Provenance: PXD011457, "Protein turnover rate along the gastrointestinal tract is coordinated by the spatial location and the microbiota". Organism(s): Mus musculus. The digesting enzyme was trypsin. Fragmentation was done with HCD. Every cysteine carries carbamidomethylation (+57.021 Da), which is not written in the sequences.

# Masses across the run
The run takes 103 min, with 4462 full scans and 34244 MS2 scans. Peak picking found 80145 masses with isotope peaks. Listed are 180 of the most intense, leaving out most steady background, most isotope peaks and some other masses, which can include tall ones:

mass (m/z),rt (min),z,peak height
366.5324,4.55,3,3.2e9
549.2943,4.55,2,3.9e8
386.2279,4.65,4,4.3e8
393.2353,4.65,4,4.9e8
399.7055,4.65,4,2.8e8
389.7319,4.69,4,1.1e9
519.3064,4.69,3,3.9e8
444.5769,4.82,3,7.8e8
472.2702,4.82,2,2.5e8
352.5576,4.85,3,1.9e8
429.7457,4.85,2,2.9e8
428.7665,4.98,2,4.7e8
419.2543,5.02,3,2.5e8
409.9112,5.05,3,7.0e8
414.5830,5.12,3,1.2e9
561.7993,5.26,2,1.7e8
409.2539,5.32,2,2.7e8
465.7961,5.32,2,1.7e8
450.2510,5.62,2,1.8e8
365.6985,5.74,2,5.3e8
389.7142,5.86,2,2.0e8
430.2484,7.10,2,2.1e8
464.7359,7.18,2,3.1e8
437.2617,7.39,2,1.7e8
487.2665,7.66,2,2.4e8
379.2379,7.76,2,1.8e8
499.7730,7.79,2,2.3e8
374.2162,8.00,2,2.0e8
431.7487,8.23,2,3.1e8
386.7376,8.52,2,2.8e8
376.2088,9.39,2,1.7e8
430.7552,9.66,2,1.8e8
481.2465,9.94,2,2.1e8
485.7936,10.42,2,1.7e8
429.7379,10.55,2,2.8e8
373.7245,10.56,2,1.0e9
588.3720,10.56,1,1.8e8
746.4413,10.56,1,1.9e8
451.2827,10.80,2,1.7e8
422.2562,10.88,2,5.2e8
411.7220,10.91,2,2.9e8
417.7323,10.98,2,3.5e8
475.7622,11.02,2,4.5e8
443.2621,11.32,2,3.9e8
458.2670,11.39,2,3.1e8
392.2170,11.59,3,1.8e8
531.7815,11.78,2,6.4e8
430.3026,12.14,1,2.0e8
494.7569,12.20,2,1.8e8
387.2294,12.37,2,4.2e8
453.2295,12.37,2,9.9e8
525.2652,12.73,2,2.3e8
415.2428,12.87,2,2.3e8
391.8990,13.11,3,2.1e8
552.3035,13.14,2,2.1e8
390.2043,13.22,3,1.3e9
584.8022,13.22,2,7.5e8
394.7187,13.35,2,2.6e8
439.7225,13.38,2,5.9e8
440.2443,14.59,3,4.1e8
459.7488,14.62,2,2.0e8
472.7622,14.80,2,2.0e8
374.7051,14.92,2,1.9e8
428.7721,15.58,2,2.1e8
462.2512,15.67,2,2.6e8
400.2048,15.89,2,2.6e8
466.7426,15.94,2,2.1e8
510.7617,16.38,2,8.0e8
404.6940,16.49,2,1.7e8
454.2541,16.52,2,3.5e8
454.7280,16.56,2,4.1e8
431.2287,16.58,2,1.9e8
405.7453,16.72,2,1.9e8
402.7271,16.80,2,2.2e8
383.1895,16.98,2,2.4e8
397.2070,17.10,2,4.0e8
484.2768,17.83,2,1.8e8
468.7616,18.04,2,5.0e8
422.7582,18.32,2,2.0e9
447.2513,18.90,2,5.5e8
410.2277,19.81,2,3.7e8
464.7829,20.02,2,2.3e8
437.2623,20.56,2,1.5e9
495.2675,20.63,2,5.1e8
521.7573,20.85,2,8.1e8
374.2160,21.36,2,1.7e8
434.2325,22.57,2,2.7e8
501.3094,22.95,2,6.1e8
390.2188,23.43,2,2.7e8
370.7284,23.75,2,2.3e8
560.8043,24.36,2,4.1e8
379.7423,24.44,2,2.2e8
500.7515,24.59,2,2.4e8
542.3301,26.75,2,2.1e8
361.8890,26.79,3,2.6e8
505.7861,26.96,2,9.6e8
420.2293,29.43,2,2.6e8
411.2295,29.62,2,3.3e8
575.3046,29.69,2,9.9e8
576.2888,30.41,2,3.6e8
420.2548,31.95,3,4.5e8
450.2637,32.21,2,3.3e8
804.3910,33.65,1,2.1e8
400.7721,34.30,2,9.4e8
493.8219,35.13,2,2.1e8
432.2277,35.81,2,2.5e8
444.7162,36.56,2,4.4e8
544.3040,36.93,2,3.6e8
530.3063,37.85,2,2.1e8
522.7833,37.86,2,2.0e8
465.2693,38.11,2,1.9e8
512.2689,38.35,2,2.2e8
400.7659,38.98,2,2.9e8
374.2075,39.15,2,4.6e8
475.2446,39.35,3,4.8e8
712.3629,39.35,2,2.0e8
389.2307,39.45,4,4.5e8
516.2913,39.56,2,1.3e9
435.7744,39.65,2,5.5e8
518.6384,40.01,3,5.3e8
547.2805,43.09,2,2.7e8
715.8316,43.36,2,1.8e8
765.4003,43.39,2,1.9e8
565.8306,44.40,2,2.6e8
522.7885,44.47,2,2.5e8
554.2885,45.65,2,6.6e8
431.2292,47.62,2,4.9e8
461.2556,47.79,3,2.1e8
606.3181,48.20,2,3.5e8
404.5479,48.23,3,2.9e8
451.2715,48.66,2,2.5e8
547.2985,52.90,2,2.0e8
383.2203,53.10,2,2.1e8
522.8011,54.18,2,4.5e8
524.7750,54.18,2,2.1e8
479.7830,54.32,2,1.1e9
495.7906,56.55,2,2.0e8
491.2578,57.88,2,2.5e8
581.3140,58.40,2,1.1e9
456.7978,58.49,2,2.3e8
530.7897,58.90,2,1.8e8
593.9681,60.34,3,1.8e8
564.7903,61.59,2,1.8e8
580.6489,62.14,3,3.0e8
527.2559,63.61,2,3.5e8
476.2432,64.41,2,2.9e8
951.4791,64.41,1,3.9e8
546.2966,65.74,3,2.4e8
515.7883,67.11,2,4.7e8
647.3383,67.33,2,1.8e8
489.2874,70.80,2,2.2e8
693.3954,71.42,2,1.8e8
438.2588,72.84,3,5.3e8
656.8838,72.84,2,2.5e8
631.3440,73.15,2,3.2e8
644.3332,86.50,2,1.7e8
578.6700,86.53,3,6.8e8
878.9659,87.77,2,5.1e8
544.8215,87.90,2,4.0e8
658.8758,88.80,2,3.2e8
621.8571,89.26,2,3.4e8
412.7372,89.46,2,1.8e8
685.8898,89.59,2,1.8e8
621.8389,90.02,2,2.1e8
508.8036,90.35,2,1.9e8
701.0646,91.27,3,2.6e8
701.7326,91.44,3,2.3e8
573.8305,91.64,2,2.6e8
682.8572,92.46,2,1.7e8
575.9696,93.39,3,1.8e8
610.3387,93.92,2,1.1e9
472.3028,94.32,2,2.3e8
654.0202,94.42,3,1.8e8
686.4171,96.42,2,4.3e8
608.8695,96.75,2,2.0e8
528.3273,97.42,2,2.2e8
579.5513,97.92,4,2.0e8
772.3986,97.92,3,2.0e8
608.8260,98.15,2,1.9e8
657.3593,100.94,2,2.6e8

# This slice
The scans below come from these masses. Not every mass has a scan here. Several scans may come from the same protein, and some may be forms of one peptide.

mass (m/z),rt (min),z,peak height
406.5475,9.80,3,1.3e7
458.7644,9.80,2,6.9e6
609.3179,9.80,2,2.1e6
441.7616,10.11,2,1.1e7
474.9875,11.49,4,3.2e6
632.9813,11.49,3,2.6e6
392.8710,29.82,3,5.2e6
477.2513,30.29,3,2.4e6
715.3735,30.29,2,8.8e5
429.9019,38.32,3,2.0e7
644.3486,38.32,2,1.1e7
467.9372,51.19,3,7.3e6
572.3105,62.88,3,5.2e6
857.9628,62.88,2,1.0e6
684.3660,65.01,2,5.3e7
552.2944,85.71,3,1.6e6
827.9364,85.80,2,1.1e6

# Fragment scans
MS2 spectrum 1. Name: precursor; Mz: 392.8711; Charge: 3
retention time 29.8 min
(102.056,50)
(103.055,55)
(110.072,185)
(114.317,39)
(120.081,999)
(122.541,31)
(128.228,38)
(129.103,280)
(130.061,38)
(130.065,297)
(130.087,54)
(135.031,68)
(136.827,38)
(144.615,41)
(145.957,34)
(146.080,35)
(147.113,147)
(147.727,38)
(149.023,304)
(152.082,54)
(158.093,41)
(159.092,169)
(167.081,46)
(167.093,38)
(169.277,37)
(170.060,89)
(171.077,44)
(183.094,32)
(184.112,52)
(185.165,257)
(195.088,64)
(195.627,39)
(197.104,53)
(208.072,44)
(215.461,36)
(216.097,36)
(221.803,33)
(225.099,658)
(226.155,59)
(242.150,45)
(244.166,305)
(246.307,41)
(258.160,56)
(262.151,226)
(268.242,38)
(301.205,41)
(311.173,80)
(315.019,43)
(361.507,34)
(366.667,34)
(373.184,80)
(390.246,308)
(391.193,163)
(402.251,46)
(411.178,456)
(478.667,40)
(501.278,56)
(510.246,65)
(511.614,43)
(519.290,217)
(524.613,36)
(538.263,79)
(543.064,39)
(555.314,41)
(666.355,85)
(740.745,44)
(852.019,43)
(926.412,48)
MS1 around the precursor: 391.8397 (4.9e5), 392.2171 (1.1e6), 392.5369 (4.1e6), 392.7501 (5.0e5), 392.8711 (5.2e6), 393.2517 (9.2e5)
Leading candidate: SHWVFESRK picked at isotope +1
Certainty: near certain
Ions assigned: y1 (147.11), y3 (390.25), y3²⁺ (195.63), y4 (519.29), y5 (666.36), b2 (225.10), b3 (411.18), b4 (510.25), y1-H2O (129.10), y1-NH3 (130.09), y4-H2O (501.28), a2 (197.10), int(ESR) (373.18), E immonium (102.06), H immonium (110.07), F immonium (120.08), W immonium (159.09)

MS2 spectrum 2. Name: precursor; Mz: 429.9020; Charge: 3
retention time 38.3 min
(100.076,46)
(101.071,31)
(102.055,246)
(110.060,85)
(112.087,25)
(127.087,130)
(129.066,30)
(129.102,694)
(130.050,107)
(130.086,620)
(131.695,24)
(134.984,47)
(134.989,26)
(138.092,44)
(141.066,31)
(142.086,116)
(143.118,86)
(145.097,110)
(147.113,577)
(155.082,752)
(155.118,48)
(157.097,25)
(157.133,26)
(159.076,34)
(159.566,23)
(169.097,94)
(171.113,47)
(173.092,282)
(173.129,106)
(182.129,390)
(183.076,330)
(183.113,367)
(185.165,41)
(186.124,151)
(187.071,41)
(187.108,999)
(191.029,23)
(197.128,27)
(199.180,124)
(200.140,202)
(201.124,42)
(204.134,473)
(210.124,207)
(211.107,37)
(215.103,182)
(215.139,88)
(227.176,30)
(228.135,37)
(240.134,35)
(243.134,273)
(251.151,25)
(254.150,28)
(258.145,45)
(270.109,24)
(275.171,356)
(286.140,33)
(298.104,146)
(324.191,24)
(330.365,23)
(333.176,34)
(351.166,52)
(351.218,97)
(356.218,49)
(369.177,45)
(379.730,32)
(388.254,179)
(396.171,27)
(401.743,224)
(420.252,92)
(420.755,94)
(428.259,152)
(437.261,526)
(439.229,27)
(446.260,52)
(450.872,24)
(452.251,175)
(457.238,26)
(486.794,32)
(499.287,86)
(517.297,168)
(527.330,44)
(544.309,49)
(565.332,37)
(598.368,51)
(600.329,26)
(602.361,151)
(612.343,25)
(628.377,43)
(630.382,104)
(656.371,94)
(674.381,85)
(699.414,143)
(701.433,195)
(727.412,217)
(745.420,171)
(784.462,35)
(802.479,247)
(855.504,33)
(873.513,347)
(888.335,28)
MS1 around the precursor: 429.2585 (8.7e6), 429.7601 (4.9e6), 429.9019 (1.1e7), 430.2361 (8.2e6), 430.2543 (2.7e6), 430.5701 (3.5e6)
Leading candidate: EADVATVRLGEK
Certainty: near certain
Ions assigned: y1 (147.11), y3 (333.18), y4 (446.26), y5 (602.36), y6 (701.43), y6²⁺ (351.22), y7 (802.48), y7²⁺ (401.74), y8 (873.51), y8²⁺ (437.26), y9²⁺ (486.79), y10²⁺ (544.31), y1-H2O (129.10), y1-NH3 (130.09), y2-H2O (258.15), y7-H2O (784.46), y8-H2O (855.50), y8-H2O²⁺ (428.26), b2-H2O (183.08), b3-H2O (298.10), a1 (102.06), a2 (173.09), int(ADV) (286.14), R-NH3 immonium (112.09)

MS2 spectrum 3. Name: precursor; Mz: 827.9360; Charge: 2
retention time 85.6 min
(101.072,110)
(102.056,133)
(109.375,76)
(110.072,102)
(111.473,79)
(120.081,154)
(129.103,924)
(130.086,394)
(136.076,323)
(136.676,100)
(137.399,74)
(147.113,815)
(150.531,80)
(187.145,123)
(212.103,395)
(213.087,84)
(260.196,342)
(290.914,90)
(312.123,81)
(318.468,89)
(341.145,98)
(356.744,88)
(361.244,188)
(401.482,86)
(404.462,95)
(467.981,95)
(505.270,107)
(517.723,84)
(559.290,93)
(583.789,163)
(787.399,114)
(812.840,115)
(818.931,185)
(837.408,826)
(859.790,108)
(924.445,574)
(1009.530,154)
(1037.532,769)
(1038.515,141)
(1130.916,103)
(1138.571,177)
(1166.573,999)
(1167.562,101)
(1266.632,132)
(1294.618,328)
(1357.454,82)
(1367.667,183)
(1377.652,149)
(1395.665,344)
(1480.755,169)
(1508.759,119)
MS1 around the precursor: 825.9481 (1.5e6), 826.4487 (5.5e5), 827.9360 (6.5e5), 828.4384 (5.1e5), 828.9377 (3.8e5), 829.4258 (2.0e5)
Leading candidate: STYRTLDSLEQTIK
Certainty: near certain
Ions assigned: y1 (147.11), y2 (260.20), y3 (361.24), b7 (837.41), b8 (924.45), b9 (1037.53), b10 (1166.57), b10²⁺ (583.79), b11 (1294.62), b12 (1395.67), b13 (1508.76), y1-H2O (129.10), y1-NH3 (130.09), b12-H2O (1377.65), a9 (1009.53), a10 (1138.57), a11 (1266.63), a13 (1480.76), precursor-H2O²⁺ (818.93), Q immonium (101.07), E immonium (102.06), Y immonium (136.08)

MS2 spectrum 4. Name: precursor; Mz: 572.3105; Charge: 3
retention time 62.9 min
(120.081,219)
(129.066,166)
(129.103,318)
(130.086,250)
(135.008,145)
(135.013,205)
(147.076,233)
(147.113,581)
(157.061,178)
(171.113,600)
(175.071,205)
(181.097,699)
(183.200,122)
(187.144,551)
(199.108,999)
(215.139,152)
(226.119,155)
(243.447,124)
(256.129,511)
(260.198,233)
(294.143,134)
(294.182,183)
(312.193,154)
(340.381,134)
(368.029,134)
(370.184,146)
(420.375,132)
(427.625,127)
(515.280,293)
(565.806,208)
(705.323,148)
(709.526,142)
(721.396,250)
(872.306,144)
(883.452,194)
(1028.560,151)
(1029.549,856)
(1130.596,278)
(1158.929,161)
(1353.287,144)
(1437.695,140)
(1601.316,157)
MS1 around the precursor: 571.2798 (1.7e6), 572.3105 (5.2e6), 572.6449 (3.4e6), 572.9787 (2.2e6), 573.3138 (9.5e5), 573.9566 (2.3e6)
Leading candidate: SSVPTITPECRQVLK
Certainty: very likely
Ions assigned: y1 (147.11), y2 (260.20), y8 (1029.55), y8²⁺ (515.28), y9 (1130.60), y9²⁺ (565.81), y12²⁺ (721.40), b2 (175.07), y1-H2O (129.10), y1-NH3 (130.09), b2-H2O (157.06), b3-H2O (256.13), a2 (147.08), int(PTI-H2O) (294.18), int(PTI) (312.19)

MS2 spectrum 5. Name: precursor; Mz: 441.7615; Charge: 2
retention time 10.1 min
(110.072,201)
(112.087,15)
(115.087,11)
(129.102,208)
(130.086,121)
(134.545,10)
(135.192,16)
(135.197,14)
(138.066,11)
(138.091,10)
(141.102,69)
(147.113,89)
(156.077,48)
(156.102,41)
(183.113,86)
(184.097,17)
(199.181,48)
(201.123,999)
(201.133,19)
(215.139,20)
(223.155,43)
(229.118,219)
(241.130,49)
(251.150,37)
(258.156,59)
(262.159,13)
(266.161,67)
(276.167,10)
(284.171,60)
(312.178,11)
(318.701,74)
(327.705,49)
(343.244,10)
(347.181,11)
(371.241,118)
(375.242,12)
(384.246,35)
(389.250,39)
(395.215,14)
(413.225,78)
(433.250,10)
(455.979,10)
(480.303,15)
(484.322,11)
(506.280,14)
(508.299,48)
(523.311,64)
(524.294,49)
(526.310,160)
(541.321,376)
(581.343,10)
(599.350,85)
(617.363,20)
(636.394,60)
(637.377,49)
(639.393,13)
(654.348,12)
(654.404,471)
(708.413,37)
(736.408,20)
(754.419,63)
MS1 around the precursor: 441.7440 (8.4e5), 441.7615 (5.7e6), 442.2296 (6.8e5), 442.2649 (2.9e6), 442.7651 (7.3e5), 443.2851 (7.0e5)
Leading candidate: DLLTRHK
Certainty: very likely
Ions assigned: y1 (147.11), y2 (284.17), y4 (541.32), y5 (654.40), y5²⁺ (327.71), y6²⁺ (384.25), b2 (229.12), b5 (599.35), b6 (736.41), y1-H2O (129.10), y1-NH3 (130.09), y2-H2O (266.16), y4-H2O (523.31), y4-NH3 (524.29), y4-H2O²⁺ (262.16), y5-H2O (636.39), y5-NH3 (637.38), y5-H2O²⁺ (318.70), y6-H2O²⁺ (375.24), b5-H2O (581.34), a2 (201.12), a6 (708.41), precursor-NH3²⁺ (433.25), int(LT) (215.14), int(TR) (258.16), int(LTR) (371.24), int(TRH) (395.22), int(LLTR) (484.32), int(LTRH) (508.30), H immonium (110.07), R-NH3 immonium (112.09)

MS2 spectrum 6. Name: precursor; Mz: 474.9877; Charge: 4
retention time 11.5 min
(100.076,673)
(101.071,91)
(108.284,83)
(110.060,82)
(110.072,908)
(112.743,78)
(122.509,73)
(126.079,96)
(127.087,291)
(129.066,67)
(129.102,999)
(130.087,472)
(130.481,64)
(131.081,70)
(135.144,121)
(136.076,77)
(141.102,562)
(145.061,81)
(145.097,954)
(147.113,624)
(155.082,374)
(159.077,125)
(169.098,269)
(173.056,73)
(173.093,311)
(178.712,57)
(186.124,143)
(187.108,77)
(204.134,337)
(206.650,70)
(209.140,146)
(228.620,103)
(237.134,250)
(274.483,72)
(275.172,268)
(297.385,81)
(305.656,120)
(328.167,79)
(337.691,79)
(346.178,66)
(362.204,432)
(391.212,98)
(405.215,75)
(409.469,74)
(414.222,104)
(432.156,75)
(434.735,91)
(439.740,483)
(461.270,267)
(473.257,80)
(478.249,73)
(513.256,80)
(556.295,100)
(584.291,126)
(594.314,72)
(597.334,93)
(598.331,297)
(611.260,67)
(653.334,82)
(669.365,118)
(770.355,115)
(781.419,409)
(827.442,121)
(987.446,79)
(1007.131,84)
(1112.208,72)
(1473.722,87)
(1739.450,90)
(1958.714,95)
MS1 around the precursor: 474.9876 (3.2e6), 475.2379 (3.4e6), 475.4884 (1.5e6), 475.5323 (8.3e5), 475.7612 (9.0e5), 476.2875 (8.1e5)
Leading candidate: ATANRNQADGAGTAHVSAGK
Certainty: near certain
Ions assigned: y1 (147.11), y2 (204.13), y3 (275.17), y4 (362.20), y5 (461.27), y6 (598.33), y7 (669.37), y9 (827.44), y9²⁺ (414.22), y11²⁺ (478.25), b2 (173.09), y1-H2O (129.10), y1-NH3 (130.09), y2-H2O (186.12), y2-NH3 (187.11), y9-H2O²⁺ (405.22), b2-H2O (155.08), b6-H2O²⁺ (305.66), a2 (145.10), int(GA) (129.07), int(GT-CO) (131.08), int(DG-CO) (145.06), int(GT) (159.08), int(DG) (173.06), int(HV-CO) (209.14), int(HV) (237.13), int(NRNQ) (513.26), Q immonium (101.07), H immonium (110.07)

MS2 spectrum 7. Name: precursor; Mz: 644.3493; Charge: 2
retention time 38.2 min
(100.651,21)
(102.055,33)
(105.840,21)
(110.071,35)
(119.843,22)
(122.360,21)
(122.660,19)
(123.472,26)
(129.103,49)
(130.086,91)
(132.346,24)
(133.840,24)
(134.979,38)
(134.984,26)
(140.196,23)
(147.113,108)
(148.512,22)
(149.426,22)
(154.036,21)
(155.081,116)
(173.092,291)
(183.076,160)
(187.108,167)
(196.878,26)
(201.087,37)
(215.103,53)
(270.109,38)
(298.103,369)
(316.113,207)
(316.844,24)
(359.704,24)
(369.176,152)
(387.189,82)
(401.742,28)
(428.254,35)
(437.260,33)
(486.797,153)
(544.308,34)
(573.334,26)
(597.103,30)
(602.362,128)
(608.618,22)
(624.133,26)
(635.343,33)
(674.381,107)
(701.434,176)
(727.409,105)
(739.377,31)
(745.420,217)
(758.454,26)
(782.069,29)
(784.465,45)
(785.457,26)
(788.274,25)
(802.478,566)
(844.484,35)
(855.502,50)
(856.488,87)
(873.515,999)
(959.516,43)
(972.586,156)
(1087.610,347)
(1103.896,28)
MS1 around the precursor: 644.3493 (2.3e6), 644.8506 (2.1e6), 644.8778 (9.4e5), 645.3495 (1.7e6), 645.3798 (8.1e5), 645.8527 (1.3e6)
The same neutral mass as scan 2, in a different charge state and at about the same time. Shared peaks include scan 2's y5, y6, y7, y7²⁺, y8, y8²⁺, y9²⁺ and y10²⁺.
Leading candidate: EADVATVRLGEK
Certainty: near certain
Ions assigned: y1 (147.11), y5 (602.36), y6 (701.43), y7 (802.48), y7²⁺ (401.74), y8 (873.52), y8²⁺ (437.26), y9 (972.59), y9²⁺ (486.80), y10 (1087.61), y10²⁺ (544.31), b2 (201.09), b3 (316.11), y1-H2O (129.10), y1-NH3 (130.09), y4-H2O (428.25), y7-H2O (784.47), y7-NH3 (785.46), y8-H2O (855.50), y8-NH3 (856.49), b2-H2O (183.08), b3-H2O (298.10), a1 (102.06), a2 (173.09), precursor-H2O²⁺ (635.34), int(DV-CO) (187.11), int(DV) (215.10), int(DVAT) (387.19)

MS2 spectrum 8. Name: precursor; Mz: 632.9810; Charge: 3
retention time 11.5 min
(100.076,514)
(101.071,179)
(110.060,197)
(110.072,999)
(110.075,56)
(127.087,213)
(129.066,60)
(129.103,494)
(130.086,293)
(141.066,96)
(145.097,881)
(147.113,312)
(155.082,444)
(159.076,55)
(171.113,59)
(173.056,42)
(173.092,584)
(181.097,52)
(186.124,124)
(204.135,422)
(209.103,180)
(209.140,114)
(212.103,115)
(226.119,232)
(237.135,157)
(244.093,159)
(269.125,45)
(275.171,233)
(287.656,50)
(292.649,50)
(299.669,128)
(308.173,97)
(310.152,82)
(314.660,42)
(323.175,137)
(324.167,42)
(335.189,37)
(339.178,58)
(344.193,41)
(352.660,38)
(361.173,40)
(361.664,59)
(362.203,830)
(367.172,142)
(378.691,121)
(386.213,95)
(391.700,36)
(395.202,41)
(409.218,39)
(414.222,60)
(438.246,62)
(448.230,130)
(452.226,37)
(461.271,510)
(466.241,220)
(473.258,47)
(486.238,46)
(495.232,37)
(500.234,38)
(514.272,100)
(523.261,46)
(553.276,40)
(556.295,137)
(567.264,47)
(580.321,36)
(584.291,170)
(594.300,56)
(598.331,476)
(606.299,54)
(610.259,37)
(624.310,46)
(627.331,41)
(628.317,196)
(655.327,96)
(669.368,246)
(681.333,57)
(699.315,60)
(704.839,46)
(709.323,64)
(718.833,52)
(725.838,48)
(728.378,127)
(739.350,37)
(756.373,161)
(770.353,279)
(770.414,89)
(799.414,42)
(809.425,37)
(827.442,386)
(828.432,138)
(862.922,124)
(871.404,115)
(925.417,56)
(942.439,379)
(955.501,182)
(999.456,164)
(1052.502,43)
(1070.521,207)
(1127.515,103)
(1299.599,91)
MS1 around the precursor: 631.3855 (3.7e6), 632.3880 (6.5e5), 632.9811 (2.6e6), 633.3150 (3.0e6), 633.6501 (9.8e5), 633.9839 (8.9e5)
The same neutral mass as scan 6, in a different charge state and at about the same time. Shared peaks include that scan's y2, y3, y4, y5, y6, y7, y9 and y9²⁺.
Leading candidate: ATANRNQADGAGTAHVSAGK
Certainty: near certain
Ions assigned: y1 (147.11), y2 (204.14), y3 (275.17), y4 (362.20), y5 (461.27), y6 (598.33), y6²⁺ (299.67), y7 (669.37), y7²⁺ (335.19), y8 (770.41), y9 (827.44), y9²⁺ (414.22), y11 (955.50), y12 (1070.52), y18²⁺ (862.92), b2 (173.09), b5 (514.27), b6 (628.32), b6²⁺ (314.66), b7 (756.37), b7²⁺ (378.69), b9 (942.44), b10 (999.46), b10²⁺ (500.23), b12 (1127.52), b14 (1299.60), b15²⁺ (718.83), y1-H2O (129.10), y1-NH3 (130.09), y2-H2O (186.12), y4-H2O (344.19), y6-H2O (580.32), y9-H2O (809.43), b2-H2O (155.08), b3-H2O (226.12), b7-NH3 (739.35), b9-NH3 (925.42), a2 (145.10), a7 (728.38), int(GA) (129.07), int(GT-H2O) (141.07), int(GT) (159.08), int(DG) (173.06), int(AH) (209.10), int(HV-CO) (209.14), int(HV) (237.14), int(ADG) (244.09), int(AHV) (308.17), int(TAH) (310.15), int(HVS) (324.17), int(GTAH) (367.17), int(AHVS) (395.20), int(TAHV) (409.22), Q immonium (101.07), H immonium (110.07)

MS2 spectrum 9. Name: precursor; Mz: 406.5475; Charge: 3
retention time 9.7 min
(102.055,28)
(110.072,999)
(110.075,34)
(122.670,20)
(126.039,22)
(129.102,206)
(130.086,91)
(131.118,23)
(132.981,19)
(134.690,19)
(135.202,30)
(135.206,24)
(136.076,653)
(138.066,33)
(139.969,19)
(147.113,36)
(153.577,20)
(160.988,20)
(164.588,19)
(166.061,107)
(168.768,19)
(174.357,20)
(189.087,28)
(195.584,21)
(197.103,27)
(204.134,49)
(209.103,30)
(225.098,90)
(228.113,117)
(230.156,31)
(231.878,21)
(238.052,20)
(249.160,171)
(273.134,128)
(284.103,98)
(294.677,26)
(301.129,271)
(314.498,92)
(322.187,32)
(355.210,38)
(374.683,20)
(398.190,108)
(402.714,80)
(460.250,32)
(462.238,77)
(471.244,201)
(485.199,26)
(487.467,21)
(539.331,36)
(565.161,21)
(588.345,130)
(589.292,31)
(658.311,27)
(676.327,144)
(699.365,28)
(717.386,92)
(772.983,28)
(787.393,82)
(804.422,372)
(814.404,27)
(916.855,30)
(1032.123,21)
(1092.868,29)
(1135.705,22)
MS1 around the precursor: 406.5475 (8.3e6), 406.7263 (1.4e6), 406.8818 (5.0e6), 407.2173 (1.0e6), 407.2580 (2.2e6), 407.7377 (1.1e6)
Leading candidate: IYHSEERVGK
Certainty: near certain
Ions assigned: y1 (147.11), y2 (204.13), y4²⁺ (230.16), y5 (588.35), y5²⁺ (294.68), y6 (717.39), y7 (804.42), y7²⁺ (402.71), y8²⁺ (471.24), y8³⁺ (314.50), y1-H2O (129.10), y1-NH3 (130.09), y7-NH3 (787.39), y8-H2O²⁺ (462.24), a2 (249.16), int(HS-CO) (197.10), int(HS) (225.10), int(YH-CO) (273.13), int(YH) (301.13), E immonium (102.06), H immonium (110.07), Y immonium (136.08)

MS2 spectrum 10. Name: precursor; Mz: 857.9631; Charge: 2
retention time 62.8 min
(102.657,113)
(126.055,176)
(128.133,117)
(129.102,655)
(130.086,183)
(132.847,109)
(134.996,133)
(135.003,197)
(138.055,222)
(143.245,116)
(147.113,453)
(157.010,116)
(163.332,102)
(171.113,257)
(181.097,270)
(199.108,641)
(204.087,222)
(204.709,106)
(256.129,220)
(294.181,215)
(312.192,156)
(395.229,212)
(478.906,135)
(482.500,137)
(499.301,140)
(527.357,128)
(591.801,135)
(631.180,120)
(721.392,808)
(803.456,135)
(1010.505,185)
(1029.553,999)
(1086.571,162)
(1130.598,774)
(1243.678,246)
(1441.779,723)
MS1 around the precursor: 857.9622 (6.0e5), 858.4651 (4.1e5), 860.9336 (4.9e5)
The same neutral mass as scan 4, in a different charge state and at about the same time. Shared peaks include that scan's y1, y8, y9 and y12²⁺.
Leading candidate: SSVPTITPECRQVLK
Certainty: very likely
Ions assigned: y1 (147.11), y6 (803.46), y8 (1029.55), y9 (1130.60), y10 (1243.68), y12 (1441.78), y12²⁺ (721.39), y1-H2O (129.10), y1-NH3 (130.09), b3-H2O (256.13), int(PT-CO) (171.11), int(PT-H2O) (181.10), int(PT) (199.11), int(PTI-H2O) (294.18), int(PTI) (312.19)

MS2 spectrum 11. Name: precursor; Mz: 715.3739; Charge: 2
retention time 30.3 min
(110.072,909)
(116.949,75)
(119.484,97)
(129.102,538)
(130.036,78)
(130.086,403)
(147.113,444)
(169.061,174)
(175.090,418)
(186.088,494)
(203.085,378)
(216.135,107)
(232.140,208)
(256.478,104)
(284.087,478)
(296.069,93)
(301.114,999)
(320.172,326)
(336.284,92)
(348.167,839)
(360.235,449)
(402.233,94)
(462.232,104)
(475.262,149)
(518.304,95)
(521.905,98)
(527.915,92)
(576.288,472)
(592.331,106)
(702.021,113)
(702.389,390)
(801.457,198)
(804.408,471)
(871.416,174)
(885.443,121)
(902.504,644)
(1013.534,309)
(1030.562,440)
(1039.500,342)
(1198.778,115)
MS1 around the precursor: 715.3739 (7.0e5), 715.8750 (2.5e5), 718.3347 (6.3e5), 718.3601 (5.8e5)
Leading candidate: GQDVQTVNIDGRK
Certainty: near certain
Ions assigned: y1 (147.11), y3 (360.24), y4 (475.26), y6 (702.39), y7 (801.46), y8 (902.50), y9 (1030.56), b2 (186.09), b3 (301.11), y1-H2O (129.10), y1-NH3 (130.09), y9-NH3 (1013.53), b2-NH3 (169.06), b3-NH3 (284.09)

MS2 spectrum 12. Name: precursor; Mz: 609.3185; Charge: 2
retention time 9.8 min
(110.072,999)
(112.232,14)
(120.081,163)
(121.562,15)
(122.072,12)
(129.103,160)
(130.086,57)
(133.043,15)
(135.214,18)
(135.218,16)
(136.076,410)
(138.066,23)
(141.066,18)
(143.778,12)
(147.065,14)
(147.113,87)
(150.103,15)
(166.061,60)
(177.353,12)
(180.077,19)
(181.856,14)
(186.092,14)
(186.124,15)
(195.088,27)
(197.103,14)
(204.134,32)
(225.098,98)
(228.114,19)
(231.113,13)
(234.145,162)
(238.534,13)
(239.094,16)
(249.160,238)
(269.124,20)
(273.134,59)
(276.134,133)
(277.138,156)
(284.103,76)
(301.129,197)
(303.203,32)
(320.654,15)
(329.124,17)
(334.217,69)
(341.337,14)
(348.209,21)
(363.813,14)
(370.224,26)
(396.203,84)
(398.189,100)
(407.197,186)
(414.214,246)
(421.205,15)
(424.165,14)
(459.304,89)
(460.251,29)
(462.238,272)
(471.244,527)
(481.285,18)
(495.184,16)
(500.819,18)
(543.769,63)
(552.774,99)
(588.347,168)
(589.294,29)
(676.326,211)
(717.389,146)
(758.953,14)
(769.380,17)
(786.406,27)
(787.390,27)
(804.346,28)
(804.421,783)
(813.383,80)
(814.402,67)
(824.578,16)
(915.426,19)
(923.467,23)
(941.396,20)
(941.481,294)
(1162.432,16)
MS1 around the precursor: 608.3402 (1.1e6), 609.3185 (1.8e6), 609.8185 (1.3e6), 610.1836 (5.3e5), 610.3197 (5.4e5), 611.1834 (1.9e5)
The same neutral mass as scan 9, in a different charge state and at about the same time. Shared peaks include that scan's y1, y2, y5, y6, y7 and y8²⁺.
Leading candidate: IYHSEERVGK
Certainty: near certain
Ions assigned: y1 (147.11), y2 (204.13), y3 (303.20), y4 (459.30), y5 (588.35), y6 (717.39), y7 (804.42), y8 (941.48), y8²⁺ (471.24), y9²⁺ (552.77), b3 (414.21), b7 (915.43), y1-H2O (129.10), y1-NH3 (130.09), y2-H2O (186.12), y7-H2O (786.41), y7-NH3 (787.39), y8-H2O (923.47), y8-H2O²⁺ (462.24), y9-H2O²⁺ (543.77), b3-H2O (396.20), a2 (249.16), int(HS-CO) (197.10), int(HS) (225.10), int(YH-CO) (273.13), int(YH) (301.13), H immonium (110.07), Y immonium (136.08)

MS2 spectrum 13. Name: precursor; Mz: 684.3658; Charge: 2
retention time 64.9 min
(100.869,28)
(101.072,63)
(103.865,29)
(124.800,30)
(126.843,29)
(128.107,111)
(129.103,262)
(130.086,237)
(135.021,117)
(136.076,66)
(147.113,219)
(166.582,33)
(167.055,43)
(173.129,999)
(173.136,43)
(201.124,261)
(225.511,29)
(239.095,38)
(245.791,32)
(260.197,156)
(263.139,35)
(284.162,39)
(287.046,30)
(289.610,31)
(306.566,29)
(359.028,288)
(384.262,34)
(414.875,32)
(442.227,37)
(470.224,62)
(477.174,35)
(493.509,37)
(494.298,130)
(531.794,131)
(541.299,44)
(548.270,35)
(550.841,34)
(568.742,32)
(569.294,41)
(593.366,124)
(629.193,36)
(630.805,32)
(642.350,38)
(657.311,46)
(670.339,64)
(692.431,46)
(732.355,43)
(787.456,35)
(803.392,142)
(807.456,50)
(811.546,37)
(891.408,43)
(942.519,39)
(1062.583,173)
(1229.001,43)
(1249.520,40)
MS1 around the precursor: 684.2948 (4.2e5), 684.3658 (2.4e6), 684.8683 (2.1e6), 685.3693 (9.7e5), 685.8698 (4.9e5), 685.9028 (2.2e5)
Leading candidate: unassigned

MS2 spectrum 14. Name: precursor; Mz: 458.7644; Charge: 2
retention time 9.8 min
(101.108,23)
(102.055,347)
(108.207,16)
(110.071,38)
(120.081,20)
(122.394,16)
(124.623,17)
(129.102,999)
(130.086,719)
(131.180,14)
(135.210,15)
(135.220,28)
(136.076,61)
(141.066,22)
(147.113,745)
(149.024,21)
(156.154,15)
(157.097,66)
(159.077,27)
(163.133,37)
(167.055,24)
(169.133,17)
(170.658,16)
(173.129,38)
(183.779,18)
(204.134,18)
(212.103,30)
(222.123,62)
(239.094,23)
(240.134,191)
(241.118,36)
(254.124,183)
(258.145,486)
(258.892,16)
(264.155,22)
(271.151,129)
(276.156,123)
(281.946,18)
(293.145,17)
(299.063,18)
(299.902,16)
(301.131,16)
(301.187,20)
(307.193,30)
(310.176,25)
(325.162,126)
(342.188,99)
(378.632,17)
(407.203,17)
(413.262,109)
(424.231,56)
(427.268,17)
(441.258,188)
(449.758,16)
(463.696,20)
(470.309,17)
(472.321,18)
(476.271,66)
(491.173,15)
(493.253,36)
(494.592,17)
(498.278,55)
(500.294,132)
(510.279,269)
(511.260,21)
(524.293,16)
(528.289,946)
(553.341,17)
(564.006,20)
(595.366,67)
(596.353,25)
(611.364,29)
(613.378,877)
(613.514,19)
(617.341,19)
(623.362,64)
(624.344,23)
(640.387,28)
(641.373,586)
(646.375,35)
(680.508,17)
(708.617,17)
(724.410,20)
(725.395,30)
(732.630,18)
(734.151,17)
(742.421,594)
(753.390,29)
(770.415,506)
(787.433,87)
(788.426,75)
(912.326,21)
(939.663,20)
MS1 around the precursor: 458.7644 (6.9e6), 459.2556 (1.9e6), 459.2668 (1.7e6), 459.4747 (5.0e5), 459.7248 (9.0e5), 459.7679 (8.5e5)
Leading candidate: NRAVSIEK
Certainty: near certain
Ions assigned: y1 (147.11), y2 (276.16), y4 (476.27), y6 (646.38), b2 (271.15), b3 (342.19), b4 (441.26), b5 (528.29), b6 (641.37), b7 (770.42), y1-H2O (129.10), y1-NH3 (130.09), y2-H2O (258.15), b2-NH3 (254.12), b3-NH3 (325.16), b4-NH3 (424.23), b5-H2O (510.28), b5-NH3 (511.26), b6-H2O (623.36), b6-NH3 (624.34), b7-NH3 (753.39), a4 (413.26), a5 (500.29), a6 (613.38), a7 (742.42), precursor-H2O²⁺ (449.76), K immonium (101.11), E immonium (102.06)

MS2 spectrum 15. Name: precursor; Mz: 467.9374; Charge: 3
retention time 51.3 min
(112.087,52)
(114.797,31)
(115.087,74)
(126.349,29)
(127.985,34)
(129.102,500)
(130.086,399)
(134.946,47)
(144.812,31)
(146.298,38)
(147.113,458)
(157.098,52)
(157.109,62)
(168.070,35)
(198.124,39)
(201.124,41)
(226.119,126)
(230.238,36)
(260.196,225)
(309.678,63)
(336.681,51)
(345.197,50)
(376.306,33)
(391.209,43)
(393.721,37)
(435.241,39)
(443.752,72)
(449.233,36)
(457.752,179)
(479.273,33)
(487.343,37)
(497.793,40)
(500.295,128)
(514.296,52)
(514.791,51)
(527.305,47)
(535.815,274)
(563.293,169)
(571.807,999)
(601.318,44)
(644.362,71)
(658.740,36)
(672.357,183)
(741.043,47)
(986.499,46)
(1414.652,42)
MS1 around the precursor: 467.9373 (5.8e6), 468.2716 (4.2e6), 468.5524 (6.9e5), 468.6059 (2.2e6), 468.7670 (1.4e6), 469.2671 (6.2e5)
Leading candidate: RSFARAPQLDLK
Certainty: near certain
Ions assigned: y1 (147.11), y2 (260.20), b3 (391.21), b5²⁺ (309.68), b6²⁺ (345.20), b7²⁺ (393.72), b8²⁺ (457.75), b9²⁺ (514.30), b10²⁺ (571.81), y1-H2O (129.10), y1-NH3 (130.09), y9-NH3²⁺ (497.79), b5-NH3 (601.32), b6-NH3 (672.36), b6-NH3²⁺ (336.68), b8-NH3²⁺ (449.23), b10-NH3²⁺ (563.29), int(PQ-CO) (198.12), int(PQ) (226.12), R-NH3 immonium (112.09)

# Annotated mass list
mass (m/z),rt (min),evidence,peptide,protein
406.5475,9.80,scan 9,IYHSEERVGK,Chgb
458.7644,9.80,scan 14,NRAVSIEK,Skt
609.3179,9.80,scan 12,IYHSEERVGK,Chgb
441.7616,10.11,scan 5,DLLTRHK,Cab39 (or a close relative)
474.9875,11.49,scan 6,ATANRNQADGAGTAHVSAGK,Skt
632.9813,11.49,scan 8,ATANRNQADGAGTAHVSAGK,Skt
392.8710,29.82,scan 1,SHWVFESRK picked at isotope +1,Tvp23b
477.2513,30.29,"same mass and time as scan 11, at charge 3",GQDVQTVNIDGRK,Skt
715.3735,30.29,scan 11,GQDVQTVNIDGRK,Skt
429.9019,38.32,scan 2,EADVATVRLGEK,Chgb
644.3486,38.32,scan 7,EADVATVRLGEK,Chgb
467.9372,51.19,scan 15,RSFARAPQLDLK,Chgb
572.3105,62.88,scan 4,SSVPTITPECRQVLK,Chgb
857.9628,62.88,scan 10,SSVPTITPECRQVLK,Chgb
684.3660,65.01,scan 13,unassigned,-
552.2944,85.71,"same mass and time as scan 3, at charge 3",STYRTLDSLEQTIK,Skt
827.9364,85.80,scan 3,STYRTLDSLEQTIK,Skt

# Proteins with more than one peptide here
- Scans 2, 4, 7, 9, 10, 12 and 15: 4 peptides of Secretogranin-1 (Chgb, P16014). These scans cover residues 48-62, 152-161, 320-331 and 587-598 of its 677 residues.
- Scans 3, 6, 8, 11 and 14: 4 peptides of Sickle tail protein (Skt, A2AQ25). These scans cover residues 601-620, 965-972, 1413-1425 and 1663-1676 of its 1946 residues.